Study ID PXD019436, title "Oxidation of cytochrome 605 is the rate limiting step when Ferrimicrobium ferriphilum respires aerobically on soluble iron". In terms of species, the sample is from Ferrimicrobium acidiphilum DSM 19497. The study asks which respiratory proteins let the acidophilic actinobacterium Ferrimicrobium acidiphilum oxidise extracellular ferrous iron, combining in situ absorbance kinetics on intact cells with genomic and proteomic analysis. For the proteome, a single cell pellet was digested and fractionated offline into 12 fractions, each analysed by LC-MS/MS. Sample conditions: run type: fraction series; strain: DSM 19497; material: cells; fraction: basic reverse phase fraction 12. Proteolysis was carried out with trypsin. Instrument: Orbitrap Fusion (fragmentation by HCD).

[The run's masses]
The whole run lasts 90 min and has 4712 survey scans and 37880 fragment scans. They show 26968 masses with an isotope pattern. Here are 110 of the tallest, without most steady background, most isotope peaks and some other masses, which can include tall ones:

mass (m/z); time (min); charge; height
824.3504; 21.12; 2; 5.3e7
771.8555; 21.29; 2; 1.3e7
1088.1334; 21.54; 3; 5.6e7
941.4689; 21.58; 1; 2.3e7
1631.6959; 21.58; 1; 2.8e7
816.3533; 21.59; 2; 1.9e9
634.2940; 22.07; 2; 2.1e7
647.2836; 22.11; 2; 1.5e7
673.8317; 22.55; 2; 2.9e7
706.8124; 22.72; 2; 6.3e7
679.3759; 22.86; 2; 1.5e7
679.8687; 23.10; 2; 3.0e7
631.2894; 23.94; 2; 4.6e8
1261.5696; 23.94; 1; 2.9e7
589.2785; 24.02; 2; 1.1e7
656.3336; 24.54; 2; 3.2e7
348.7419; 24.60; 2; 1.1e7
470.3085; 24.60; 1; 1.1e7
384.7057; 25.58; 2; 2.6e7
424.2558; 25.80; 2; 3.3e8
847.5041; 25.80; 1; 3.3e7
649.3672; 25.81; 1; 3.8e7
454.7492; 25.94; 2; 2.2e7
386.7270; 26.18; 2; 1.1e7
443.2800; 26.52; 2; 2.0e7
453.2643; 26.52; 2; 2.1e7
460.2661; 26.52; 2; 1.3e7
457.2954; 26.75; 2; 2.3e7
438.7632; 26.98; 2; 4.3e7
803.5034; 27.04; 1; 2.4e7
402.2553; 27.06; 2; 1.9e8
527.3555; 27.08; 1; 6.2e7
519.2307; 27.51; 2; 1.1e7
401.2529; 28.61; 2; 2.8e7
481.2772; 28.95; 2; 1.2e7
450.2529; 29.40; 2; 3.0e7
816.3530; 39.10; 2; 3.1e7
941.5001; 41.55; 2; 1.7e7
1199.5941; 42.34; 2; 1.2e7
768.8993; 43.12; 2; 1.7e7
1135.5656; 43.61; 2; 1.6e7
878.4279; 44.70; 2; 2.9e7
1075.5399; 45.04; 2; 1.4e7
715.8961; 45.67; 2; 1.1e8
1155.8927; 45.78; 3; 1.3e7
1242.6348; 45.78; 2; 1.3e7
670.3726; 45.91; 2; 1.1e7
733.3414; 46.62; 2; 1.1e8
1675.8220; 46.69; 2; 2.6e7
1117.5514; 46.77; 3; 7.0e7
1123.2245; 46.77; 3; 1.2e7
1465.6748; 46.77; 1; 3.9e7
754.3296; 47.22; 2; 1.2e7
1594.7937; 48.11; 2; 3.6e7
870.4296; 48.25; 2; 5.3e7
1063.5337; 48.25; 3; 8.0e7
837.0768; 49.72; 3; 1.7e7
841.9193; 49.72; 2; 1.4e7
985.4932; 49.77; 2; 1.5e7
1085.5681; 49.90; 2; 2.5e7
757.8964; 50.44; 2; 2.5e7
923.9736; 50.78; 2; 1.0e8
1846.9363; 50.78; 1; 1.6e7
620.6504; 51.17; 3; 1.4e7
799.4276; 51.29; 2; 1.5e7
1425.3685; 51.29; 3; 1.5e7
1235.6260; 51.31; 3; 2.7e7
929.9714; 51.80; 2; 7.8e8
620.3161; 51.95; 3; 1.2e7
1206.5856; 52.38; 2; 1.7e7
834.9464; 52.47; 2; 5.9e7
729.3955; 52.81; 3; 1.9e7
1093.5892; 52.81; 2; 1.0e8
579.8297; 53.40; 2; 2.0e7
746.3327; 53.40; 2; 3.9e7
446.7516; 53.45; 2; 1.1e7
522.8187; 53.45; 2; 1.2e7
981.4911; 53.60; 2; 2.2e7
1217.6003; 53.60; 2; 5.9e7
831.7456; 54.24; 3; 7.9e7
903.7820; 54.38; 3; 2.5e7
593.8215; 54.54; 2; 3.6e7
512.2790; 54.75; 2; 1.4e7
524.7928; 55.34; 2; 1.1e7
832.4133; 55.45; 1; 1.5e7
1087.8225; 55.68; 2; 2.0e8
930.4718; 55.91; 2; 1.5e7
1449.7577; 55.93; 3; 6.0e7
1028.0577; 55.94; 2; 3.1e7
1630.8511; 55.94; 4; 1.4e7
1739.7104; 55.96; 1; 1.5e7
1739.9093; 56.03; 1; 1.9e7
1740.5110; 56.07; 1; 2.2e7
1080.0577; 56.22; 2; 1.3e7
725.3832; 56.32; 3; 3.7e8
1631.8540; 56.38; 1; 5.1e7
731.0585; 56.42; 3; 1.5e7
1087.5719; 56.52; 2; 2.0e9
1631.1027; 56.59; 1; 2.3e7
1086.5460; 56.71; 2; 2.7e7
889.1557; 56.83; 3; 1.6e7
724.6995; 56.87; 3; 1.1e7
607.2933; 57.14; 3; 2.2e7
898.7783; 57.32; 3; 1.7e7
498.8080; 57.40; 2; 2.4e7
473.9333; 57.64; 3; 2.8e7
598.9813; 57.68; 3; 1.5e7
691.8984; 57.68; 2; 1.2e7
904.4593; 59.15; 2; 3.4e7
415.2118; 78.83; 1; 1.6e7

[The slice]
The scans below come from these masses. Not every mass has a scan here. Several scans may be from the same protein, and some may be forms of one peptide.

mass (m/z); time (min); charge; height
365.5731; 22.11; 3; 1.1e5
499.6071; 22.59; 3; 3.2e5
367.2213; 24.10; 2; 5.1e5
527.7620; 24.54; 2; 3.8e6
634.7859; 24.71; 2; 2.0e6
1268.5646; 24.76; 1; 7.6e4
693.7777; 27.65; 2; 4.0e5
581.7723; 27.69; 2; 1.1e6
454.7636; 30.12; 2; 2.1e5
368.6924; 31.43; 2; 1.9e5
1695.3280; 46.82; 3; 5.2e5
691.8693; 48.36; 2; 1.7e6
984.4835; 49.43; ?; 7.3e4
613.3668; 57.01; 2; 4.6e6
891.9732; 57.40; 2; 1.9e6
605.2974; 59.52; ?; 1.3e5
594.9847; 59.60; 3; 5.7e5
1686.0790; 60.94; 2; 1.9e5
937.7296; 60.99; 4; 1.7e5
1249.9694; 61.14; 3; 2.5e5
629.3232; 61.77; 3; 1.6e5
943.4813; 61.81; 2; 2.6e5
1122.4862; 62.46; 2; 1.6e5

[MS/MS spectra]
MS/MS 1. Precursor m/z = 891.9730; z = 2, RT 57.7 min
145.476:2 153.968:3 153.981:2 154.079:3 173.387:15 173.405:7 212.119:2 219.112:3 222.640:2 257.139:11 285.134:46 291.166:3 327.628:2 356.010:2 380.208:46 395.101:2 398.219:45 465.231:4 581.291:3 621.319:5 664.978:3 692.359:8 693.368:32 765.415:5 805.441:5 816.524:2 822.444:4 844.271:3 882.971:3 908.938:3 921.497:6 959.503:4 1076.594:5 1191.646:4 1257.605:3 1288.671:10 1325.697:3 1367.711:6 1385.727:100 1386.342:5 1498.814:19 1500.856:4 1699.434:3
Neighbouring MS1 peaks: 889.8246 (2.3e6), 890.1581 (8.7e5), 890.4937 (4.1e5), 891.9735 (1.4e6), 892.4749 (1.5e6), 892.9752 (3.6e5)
Peak assignments: 291.166 y3 +SGK, 465.231 y5 +SS, 621.319 y7 +GV, 692.359 y8 +A, 805.441 y9 +L, 1076.594 y12 +SAL, 1288.671 y14 +PD, 1385.727 y15 +P, 693.368 y15 2+, 1498.814 y16 +I, 285.134 b2 +HF, 398.219 b3 +I, 1367.711 y15-H2O, 380.208 b3-H2O, 257.139 a2, 882.971 p-H2O 2+, 581.291 int(PPDSAL)
Assignment: HFIPPDSALLAGVSSSGK (almost certain, 99%)
From: Ycf48-like protein (FEAC_23920, A0A0D8FUA9)

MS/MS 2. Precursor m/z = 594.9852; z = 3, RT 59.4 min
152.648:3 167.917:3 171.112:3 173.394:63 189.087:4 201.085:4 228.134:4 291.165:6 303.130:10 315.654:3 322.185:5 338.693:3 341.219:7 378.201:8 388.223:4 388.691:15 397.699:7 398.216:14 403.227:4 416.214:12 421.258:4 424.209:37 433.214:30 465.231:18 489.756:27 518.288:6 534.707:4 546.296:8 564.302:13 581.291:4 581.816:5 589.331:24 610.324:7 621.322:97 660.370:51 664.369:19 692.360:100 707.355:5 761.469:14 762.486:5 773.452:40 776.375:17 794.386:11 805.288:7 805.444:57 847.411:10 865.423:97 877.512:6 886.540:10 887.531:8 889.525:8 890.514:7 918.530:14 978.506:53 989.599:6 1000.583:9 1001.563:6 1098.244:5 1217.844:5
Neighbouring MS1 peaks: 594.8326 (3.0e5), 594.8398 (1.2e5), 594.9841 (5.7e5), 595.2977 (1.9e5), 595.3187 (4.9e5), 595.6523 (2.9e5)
The same neutral mass as scan 1, in a different charge state, but 2 min later. The peaks in common include that scan's b3, y3, y5, y7, y8 and y9.
Peak assignments: 291.165 y3 +SGK, 378.201 y4 +S, 465.231 y5 +S, 564.302 y6 +V, 621.322 y7 +G, 692.360 y8 +A, 805.444 y9 +L, 403.227 y9 2+, 918.530 y10 +L, 398.216 b3 +HFI, 707.355 b6 +PPD, 794.386 b7 +S, 397.699 b7 2+, 865.423 b8 +A, 433.214 b8 2+, 978.506 b9 +L, 489.756 b9 2+, 546.296 b10 2+ +L, 581.816 b11 2+ +A, 610.324 b12 2+ +G, 776.375 b7-H2O, 388.691 b7-H2O 2+, 847.411 b8-H2O, 424.209 b8-H2O 2+, 228.134 int(AGV), 341.219 int(LAGV), 581.291 int(PPDSAL)
Assignment: HFIPPDSALLAGVSSSGK (almost certain, 99%)
From: Ycf48-like protein (FEAC_23920, A0A0D8FUA9)

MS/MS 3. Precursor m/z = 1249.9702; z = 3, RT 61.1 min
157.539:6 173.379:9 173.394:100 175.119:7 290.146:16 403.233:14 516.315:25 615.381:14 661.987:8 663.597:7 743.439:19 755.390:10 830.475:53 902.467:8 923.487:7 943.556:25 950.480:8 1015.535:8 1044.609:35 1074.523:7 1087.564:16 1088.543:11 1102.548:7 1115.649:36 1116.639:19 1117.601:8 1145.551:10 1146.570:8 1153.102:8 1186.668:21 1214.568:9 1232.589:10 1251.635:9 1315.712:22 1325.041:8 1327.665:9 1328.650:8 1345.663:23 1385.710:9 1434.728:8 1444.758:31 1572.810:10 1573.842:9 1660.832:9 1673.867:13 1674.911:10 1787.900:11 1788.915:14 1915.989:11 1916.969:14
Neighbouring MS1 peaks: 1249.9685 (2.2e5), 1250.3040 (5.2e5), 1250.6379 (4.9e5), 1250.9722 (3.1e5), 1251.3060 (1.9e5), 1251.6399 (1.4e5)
Peak assignments: 175.119 y1 +R, 290.146 y2 +D, 403.233 y3 +L, 516.315 y4 +L, 615.381 y5 +V, 743.439 y6 +Q, 830.475 y7 +S, 943.556 y8 +L, 1044.609 y9 +T, 1115.649 y10 +A, 1186.668 y11 +A, 1315.712 y12 +E, 1572.810 y14 +QE, 1673.867 y15 +T, 1787.900 y16 +N, 1915.989 y18 +GA, 755.390 b8, 902.467 b9 +F, 1074.523 b11 +GD, 1145.551 b12 +A, 1232.589 b13 +S, 1345.663 b14 +I, 1444.758 b15 +V, 1214.568 b13-H2O, 1327.665 b14-H2O, 1788.915 y16 13C
Assignment: LVESPGTAFGDASIVTSSIGANTQEEAATLSQVLLDR (almost certain, 99%)
From: Phage-like baseplate assembly protein (FEAC_27600, A0A0D8FQF9)

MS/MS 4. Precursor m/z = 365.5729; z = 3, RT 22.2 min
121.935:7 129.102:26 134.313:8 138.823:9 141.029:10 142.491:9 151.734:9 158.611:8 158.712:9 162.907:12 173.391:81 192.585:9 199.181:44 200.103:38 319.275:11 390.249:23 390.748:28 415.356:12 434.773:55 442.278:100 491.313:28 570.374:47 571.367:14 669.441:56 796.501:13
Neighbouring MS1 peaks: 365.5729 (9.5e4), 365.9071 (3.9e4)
Peak assignments: 442.278 y4, 570.374 y5 +K, 669.441 y6 +V, 434.773 y8 2+ +AQ, 491.313 y9 2+ +L, 199.181 a2, 200.103 int(AQ)
Assignment: LLAQVKPGIR (almost certain, 99%)
From: D-3-phosphoglycerate dehydrogenase (serA, A0A0D8FW32)

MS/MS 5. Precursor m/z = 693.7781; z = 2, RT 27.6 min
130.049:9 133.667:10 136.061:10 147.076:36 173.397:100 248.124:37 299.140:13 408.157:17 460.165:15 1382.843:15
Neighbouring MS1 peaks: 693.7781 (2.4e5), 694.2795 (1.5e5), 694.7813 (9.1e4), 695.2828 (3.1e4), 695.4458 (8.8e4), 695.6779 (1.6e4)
Peak assignments: 147.076 y1 +Q, 248.124 y2 +T, 408.157 y3 +C[Carbamidomethyl], 460.165 b4, 130.049 y1-NH3
Assignment: TNEDADSFVC[Carbamidomethyl]TQ (highly likely, 90%)
From: Probable cytosol aminopeptidase (pepA, A0A0D8FY16)

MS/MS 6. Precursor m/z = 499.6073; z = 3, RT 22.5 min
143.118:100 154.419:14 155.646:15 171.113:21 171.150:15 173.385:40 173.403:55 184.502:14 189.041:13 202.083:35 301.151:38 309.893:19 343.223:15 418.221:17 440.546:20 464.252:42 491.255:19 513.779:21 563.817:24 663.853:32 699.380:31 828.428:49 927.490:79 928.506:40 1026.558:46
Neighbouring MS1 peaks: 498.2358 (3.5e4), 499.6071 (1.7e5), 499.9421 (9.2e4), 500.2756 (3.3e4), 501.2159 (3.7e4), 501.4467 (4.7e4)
Peak assignments: 699.380 y6, 828.428 y7 +E, 927.490 y8 +V, 464.252 y8 2+, 1026.558 y9 +V, 513.779 y9 2+, 663.853 y12 2+ +SNV, 171.113 b2 +GI, 143.118 a2, 202.083 int(SN), 301.151 int(SNV)
Assignment: GISNVVVETNHTVK (highly likely, 90%)
From: Ycf48-like protein (FEAC_23920, A0A0D8FUA9)

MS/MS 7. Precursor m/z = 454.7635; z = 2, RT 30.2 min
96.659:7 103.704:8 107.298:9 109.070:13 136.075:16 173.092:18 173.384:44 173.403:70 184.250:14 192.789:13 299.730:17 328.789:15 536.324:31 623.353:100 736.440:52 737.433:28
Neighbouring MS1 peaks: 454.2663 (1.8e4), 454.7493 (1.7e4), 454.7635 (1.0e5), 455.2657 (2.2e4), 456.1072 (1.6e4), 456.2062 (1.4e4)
Peak assignments: 536.324 y4, 623.353 y5 +S, 736.440 y6 +I, 173.092 b2 +AT
Assignment: ATISFLTR (highly likely, 90%)
From: DUF403 domain-containing protein (FEAC_01600, A0A0D8FY23)

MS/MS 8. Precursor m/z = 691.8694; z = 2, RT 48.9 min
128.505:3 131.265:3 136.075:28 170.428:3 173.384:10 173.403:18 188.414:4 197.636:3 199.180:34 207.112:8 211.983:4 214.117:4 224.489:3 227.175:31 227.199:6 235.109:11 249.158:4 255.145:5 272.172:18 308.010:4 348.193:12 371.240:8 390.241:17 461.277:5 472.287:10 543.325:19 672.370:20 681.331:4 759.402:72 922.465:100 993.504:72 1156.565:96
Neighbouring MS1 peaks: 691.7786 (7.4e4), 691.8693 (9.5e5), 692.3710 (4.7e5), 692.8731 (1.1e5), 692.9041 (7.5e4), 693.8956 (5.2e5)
Peak assignments: 272.172 y2 +PR, 371.240 y3 +V, 472.287 y4 +T, 543.325 y5 +A, 672.370 y6 +E, 759.402 y7 +S, 922.465 y8 +Y, 993.504 y9 +A, 1156.565 y10 +Y, 227.175 b2 +LL, 390.241 b3 +Y, 461.277 b4 +A, 255.145 y2-NH3, 199.180 a2, 207.112 int(YA-CO), 235.109 int(YA), 348.193 int(LYA), 136.075 imm Y
Assignment: LLYAYSEATVPR (almost certain, 99%)
From: Putative propionyl-CoA carboxylase beta chain 5 (accD52, A0A0D8FUH9)

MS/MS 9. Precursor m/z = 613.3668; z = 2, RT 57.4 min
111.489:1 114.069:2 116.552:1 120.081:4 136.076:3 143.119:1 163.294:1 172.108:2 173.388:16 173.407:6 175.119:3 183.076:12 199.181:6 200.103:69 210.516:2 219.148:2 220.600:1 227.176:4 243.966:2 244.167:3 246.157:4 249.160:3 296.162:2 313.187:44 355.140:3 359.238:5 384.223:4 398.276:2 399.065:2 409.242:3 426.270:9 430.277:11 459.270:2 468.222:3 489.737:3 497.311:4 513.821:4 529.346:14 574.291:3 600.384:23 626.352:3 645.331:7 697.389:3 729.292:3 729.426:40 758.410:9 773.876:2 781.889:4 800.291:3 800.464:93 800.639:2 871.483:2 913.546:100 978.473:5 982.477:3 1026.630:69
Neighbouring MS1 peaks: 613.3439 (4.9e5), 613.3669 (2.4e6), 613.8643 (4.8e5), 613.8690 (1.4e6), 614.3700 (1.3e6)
Peak assignments: 175.119 y1 +R, 246.157 y2 +A, 359.238 y3 +L, 430.277 y4 +A, 529.346 y5 +V, 600.384 y6 +A, 729.426 y7 +E, 800.464 y8 +A, 913.546 y9 +L, 1026.630 y10 +I, 513.821 y10 2+, 200.103 b2 +AQ, 313.187 b3 +I, 426.270 b4 +L, 497.311 b5 +A, 626.352 b6 +E, 697.389 b7 +A, 183.076 b2-NH3, 296.162 b3-NH3, 409.242 b4-NH3, 172.108 a2, 398.276 a4, 199.181 int(IL-CO), 227.176 int(IL)
Assignment: AQILAEAVALAR (almost certain, 99%)
From: Probable cytosol aminopeptidase (pepA, A0A0D8FY16)

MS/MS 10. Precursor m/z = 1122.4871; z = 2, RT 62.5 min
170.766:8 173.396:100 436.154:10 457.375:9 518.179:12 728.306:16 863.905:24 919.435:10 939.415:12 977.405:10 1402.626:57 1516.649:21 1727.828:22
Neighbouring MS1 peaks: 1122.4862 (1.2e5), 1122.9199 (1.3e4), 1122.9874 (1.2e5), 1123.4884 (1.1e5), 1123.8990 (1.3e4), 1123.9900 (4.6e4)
Peak assignments: 1402.626 y11, 1516.649 y12 +N, 863.905 y14 2+ +PI, 518.179 b5, 728.306 b7 +PI, 939.415 b9 +NP, 919.435 y15-H2O 2+
Assignment: ADSDEPINPFQFMMDDIMK (about even, 60%); else another sequence or form (about even, 40%)
From: Hydrolase (FEAC_13250, A0A0D8FVL9), if the peptide is right

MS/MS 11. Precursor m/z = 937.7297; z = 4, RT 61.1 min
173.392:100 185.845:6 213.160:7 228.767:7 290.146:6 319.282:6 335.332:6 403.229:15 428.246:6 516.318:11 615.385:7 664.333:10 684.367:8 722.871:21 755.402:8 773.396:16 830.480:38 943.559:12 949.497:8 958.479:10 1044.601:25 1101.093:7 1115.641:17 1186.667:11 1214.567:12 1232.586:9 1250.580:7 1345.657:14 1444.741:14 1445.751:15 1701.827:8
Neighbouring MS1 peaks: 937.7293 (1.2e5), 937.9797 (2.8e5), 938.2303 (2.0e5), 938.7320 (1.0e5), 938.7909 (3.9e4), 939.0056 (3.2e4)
The same neutral mass as scan 3, in a different charge state and at about the same time. The peaks in common include scan 3's y3, y4, y5, y7, y8, y9, y10 and y11.
Peak assignments: 290.146 y2 +DR, 403.229 y3 +L, 516.318 y4 +L, 615.385 y5 +V, 830.480 y7 +SQ, 943.559 y8 +L, 1044.601 y9 +T, 1115.641 y10 +A, 1186.667 y11 +A, 958.479 y18 2+, 213.160 b2 +LV, 684.367 b7, 755.402 b8 +A, 1232.586 b13, 1345.657 b14 +I, 1444.741 b15 +V, 949.497 y18-H2O 2+, 1214.567 b13-H2O, 1701.827 b18-H2O, 1445.751 b15 13C
Assignment: LVESPGTAFGDASIVTSSIGANTQEEAATLSQVLLDR (highly likely, 90%)
From: Phage-like baseplate assembly protein (FEAC_27600, A0A0D8FQF9)

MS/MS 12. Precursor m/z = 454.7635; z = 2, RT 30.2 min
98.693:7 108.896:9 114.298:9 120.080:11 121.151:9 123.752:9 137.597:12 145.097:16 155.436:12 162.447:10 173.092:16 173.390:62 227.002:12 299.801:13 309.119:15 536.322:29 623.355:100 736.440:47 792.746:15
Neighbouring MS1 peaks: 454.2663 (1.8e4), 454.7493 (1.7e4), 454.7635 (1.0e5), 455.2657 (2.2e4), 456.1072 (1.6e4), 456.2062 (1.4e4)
Same precursor as scan 7 and at about the same time. Shared peaks include scan 7's b2, y4, y5 and y6.
Peak assignments: 536.322 y4, 623.355 y5 +S, 736.440 y6 +I, 173.092 b2 +AT, 145.097 a2, 120.080 imm F
Assignment: ATISFLTR (highly likely, 90%)
From: DUF403 domain-containing protein (FEAC_01600, A0A0D8FY23)

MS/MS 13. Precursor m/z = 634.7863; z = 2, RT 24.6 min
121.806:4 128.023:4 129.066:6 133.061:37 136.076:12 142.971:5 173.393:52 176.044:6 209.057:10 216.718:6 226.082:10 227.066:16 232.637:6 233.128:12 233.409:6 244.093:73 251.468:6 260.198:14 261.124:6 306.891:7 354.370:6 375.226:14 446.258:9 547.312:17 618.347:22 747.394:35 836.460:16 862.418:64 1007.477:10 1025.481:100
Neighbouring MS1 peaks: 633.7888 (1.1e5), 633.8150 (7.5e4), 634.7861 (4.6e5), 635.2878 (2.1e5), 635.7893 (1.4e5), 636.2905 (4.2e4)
Peak assignments: 260.198 y2 +LK, 375.226 y3 +D, 446.258 y4 +A, 547.312 y5 +T, 618.347 y6 +A, 747.394 y7 +E, 862.418 y8 +D, 1025.481 y9 +Y, 244.093 b2 +DQ, 1007.477 y9-H2O, 226.082 b2-H2O, 227.066 b2-NH3, 136.076 imm Y
Assignment: DQYDEATADLK (almost certain, 99%)
From: Anthranilate synthase component 1 (trpE, A0A0D8FUL2)

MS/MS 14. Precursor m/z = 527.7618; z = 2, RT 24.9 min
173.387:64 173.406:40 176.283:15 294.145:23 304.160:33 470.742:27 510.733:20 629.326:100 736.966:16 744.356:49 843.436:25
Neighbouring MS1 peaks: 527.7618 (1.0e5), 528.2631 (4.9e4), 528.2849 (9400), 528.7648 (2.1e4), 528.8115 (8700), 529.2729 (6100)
Peak assignments: 304.160 y2 +ER, 629.326 y5 +PLD, 744.356 y6 +D, 843.436 y7 +V, 470.742 y8 2+ +P, 294.145 b3-NH3
Assignment: NPVDPLDER (almost certain, 99%)
From: Aminopeptidase (pepN, A0A0D8FXE1)

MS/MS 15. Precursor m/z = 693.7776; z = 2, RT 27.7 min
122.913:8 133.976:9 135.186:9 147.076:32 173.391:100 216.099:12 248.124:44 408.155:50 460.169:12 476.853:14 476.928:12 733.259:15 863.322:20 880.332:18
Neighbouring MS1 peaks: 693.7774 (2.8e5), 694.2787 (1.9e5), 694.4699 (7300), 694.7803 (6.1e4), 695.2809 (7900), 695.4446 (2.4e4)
Same precursor as scan 5 and at about the same time. The peaks in common include that scan's b4, y1, y2 and y3.
Peak assignments: 147.076 y1 +Q, 248.124 y2 +T, 408.155 y3 +C[Carbamidomethyl], 216.099 b2 +TN, 460.169 b4 +ED, 733.259 b7 +ADS, 880.332 b8 +F
Assignment: TNEDADSFVC[Carbamidomethyl]TQ (almost certain, 99%)
From: Probable cytosol aminopeptidase (pepA, A0A0D8FY16)

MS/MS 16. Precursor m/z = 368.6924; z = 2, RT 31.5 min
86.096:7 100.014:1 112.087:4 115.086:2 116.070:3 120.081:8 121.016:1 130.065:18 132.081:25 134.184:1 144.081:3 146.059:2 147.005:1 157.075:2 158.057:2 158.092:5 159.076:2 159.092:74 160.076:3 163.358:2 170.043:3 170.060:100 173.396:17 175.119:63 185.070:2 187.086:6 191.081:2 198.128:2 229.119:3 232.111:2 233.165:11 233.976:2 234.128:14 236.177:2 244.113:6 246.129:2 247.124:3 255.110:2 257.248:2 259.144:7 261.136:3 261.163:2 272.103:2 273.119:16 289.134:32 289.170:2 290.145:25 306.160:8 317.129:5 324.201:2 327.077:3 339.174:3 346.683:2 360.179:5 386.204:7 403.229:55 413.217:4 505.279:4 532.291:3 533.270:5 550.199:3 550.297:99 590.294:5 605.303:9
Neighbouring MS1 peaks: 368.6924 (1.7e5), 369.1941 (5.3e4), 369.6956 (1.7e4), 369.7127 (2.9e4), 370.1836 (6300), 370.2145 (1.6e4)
Peak assignments: none
Assignment: none found

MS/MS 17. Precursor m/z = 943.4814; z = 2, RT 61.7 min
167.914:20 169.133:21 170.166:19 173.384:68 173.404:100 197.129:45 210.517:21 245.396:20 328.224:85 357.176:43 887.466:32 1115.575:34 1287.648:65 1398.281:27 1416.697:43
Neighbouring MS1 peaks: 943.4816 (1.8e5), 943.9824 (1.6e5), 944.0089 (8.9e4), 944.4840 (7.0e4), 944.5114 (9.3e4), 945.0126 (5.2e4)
Peak assignments: 887.466 y8, 1115.575 y10 +VQ[Deamidated], 1287.648 y12 +TA, 1416.697 y13 +E, 357.176 b3 +VEQ
Assignment: VEQLETAVQ[Deamidated]ALHEAFSL (highly likely, 85%); else another sequence or form (less likely, 15%)
From: Aspartokinase (ask, A0A0D8FUD5)

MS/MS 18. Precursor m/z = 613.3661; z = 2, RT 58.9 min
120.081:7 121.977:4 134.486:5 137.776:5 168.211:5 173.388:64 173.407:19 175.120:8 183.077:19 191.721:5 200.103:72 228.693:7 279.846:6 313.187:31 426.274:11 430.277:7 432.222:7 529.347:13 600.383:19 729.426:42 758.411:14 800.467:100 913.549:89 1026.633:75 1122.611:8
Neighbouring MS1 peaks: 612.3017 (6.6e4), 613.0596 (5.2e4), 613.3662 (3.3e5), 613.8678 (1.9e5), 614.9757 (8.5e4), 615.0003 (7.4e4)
Same precursor as scan 9. Shared peaks include that scan's y1, y4, y5, y6, y7, y8, y9 and y10.
Peak assignments: 175.120 y1 +R, 430.277 y4 +ALA, 529.347 y5 +V, 600.383 y6 +A, 729.426 y7 +E, 800.467 y8 +A, 913.549 y9 +L, 1026.633 y10 +I, 200.103 b2 +AQ, 313.187 b3 +I, 426.274 b4 +L, 183.077 b2-NH3
Assignment: AQILAEAVALAR (almost certain, 99%)
From: Probable cytosol aminopeptidase (pepA, A0A0D8FY16)

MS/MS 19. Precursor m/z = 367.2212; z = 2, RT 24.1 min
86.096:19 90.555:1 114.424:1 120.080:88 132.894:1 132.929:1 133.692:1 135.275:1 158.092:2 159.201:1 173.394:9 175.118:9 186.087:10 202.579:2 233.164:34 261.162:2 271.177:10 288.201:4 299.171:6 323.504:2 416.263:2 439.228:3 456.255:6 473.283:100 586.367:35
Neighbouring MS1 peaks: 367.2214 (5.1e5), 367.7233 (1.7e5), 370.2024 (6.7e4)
Peak assignments: 175.118 y1 +R, 288.201 y2 +I, 416.263 y4 +GA, 473.283 y5 +G, 586.367 y6 +L, 261.162 b2 +FL, 158.092 y1-NH3, 271.177 y2-NH3, 456.255 y5-NH3, 233.164 a2, 186.087 int(GGA), 299.171 int(LGGA), 86.096 imm L/I, 120.080 imm F
Assignment: FLGGAIR (almost certain, 99%)
From: Glycosyl transferase family 2 (FEAC_13890, A0A0D8FX89)

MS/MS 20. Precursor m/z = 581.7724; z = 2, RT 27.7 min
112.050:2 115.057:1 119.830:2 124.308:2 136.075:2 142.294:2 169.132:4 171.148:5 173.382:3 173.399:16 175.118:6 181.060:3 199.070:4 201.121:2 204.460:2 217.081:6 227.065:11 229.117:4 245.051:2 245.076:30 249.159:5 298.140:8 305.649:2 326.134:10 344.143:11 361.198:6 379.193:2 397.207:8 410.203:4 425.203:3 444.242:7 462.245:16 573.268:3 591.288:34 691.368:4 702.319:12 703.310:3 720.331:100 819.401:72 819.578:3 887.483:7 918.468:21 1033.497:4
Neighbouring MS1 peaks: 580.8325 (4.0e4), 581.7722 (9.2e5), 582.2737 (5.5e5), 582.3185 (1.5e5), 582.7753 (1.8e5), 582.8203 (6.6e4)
Peak assignments: 175.118 y1 +R, 361.198 y2 +W, 462.245 y3 +T, 591.288 y4 +E, 720.331 y5 +E, 819.401 y6 +V, 410.203 y6 2+, 918.468 y7 +V, 1033.497 y8 +D, 245.076 b2 +ED, 344.143 b3 +V, 702.319 y5-H2O, 703.310 y5-NH3, 227.065 b2-H2O, 326.134 b3-H2O, 425.203 b4-H2O, 217.081 a2, 201.121 int(VE-CO), 229.117 int(VE)
Assignment: EDVVEETWR (almost certain, 99%)
From: Glucose-6-phosphate 1-dehydrogenase (zwf2, A0A0D8FTF9)

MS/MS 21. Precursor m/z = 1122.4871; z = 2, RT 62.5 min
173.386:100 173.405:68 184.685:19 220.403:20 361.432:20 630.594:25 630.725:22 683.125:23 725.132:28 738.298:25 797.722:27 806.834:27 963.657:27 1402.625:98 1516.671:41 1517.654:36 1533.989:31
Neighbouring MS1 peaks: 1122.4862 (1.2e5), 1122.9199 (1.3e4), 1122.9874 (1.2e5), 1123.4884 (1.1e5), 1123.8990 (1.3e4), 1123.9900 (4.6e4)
Peak assignments: 1402.625 y11, 1516.671 y12 +N
Assignment: ADSDEPINPFQFMMDDIMK (about even, 60%); else another sequence or form (about even, 40%)
From: Hydrolase (FEAC_13250, A0A0D8FVL9), if the peptide is right

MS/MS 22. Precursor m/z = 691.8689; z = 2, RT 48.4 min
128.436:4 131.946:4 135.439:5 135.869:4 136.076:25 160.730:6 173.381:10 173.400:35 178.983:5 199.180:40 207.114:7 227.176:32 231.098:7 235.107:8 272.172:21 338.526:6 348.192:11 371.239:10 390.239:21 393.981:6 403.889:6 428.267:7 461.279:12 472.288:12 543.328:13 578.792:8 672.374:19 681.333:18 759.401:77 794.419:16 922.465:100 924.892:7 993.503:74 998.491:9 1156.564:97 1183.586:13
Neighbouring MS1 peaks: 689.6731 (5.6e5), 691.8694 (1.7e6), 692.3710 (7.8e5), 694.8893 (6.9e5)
The same precursor as scan 8. The peaks in common include that scan's y3, y4, y5, y6, y7, y8, y9 and y10.
Peak assignments: 272.172 y2 +PR, 371.239 y3 +V, 472.288 y4 +T, 543.328 y5 +A, 672.374 y6 +E, 759.401 y7 +S, 922.465 y8 +Y, 993.503 y9 +A, 1156.564 y10 +Y, 578.792 y10 2+, 227.176 b2 +LL, 390.239 b3 +Y, 461.279 b4 +A, 199.180 a2, 207.114 int(YA-CO), 235.107 int(YA), 348.192 int(LYA), 136.076 imm Y
Assignment: LLYAYSEATVPR (almost certain, 99%)
From: Putative propionyl-CoA carboxylase beta chain 5 (accD52, A0A0D8FUH9)

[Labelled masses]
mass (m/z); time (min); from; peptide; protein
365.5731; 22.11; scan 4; LLAQVKPGIR; serA
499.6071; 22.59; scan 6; GISNVVVETNHTVK; Ycf48-like protein (A0A0D8FUA9)
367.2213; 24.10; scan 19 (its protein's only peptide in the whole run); FLGGAIR; Glycosyl transferase family 2 (A0A0D8FX89) (rests on one peptide)
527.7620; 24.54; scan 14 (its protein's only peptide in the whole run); NPVDPLDER; pepN (rests on one peptide)
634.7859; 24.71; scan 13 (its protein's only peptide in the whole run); DQYDEATADLK; trpE (rests on one peptide)
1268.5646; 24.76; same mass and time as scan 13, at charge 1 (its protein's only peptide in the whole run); DQYDEATADLK; trpE (rests on one peptide)
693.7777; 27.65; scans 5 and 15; TNEDADSFVC[Carbamidomethyl]TQ; pepA
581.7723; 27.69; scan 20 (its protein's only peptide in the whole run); EDVVEETWR; zwf2 (rests on one peptide)
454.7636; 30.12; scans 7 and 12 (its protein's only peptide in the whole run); ATISFLTR; DUF403 domain-containing protein (A0A0D8FY23) (rests on one peptide)
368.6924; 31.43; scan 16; unassigned; -
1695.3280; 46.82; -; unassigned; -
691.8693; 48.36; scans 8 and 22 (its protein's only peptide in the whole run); LLYAYSEATVPR; accD52 (rests on one peptide)
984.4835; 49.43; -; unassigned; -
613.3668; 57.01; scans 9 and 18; AQILAEAVALAR; pepA
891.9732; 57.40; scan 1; HFIPPDSALLAGVSSSGK; Ycf48-like protein (A0A0D8FUA9)
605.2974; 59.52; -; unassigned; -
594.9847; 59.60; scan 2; HFIPPDSALLAGVSSSGK; Ycf48-like protein (A0A0D8FUA9)
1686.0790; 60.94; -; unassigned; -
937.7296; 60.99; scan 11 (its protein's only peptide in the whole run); LVESPGTAFGDASIVTSSIGANTQEEAATLSQVLLDR; Phage-like baseplate assembly protein (A0A0D8FQF9) (rests on one peptide)
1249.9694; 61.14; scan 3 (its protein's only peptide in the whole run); LVESPGTAFGDASIVTSSIGANTQEEAATLSQVLLDR; Phage-like baseplate assembly protein (A0A0D8FQF9) (rests on one peptide)
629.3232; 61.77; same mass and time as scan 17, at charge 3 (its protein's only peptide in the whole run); VEQLETAVQ[Deamidated]ALHEAFSL; ask (rests on one peptide)
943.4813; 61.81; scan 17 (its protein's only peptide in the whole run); VEQLETAVQ[Deamidated]ALHEAFSL; ask (rests on one peptide)
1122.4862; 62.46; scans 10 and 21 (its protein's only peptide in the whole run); ADSDEPINPFQFMMDDIMK (uncertain); Hydrolase (A0A0D8FVL9), if the peptide is right (rests on one peptide)

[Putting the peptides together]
- Scans 1, 2 and 6: 2 peptides of Ycf48-like protein (FEAC_23920, A0A0D8FUA9). These scans cover residues 92-109 and 301-314 of its 414 residues.
- Scans 5, 9, 15 and 18: 2 peptides of Probable cytosol aminopeptidase (pepA, A0A0D8FY16). These scans cover residues 105-116 and 132-143 of its 454 residues.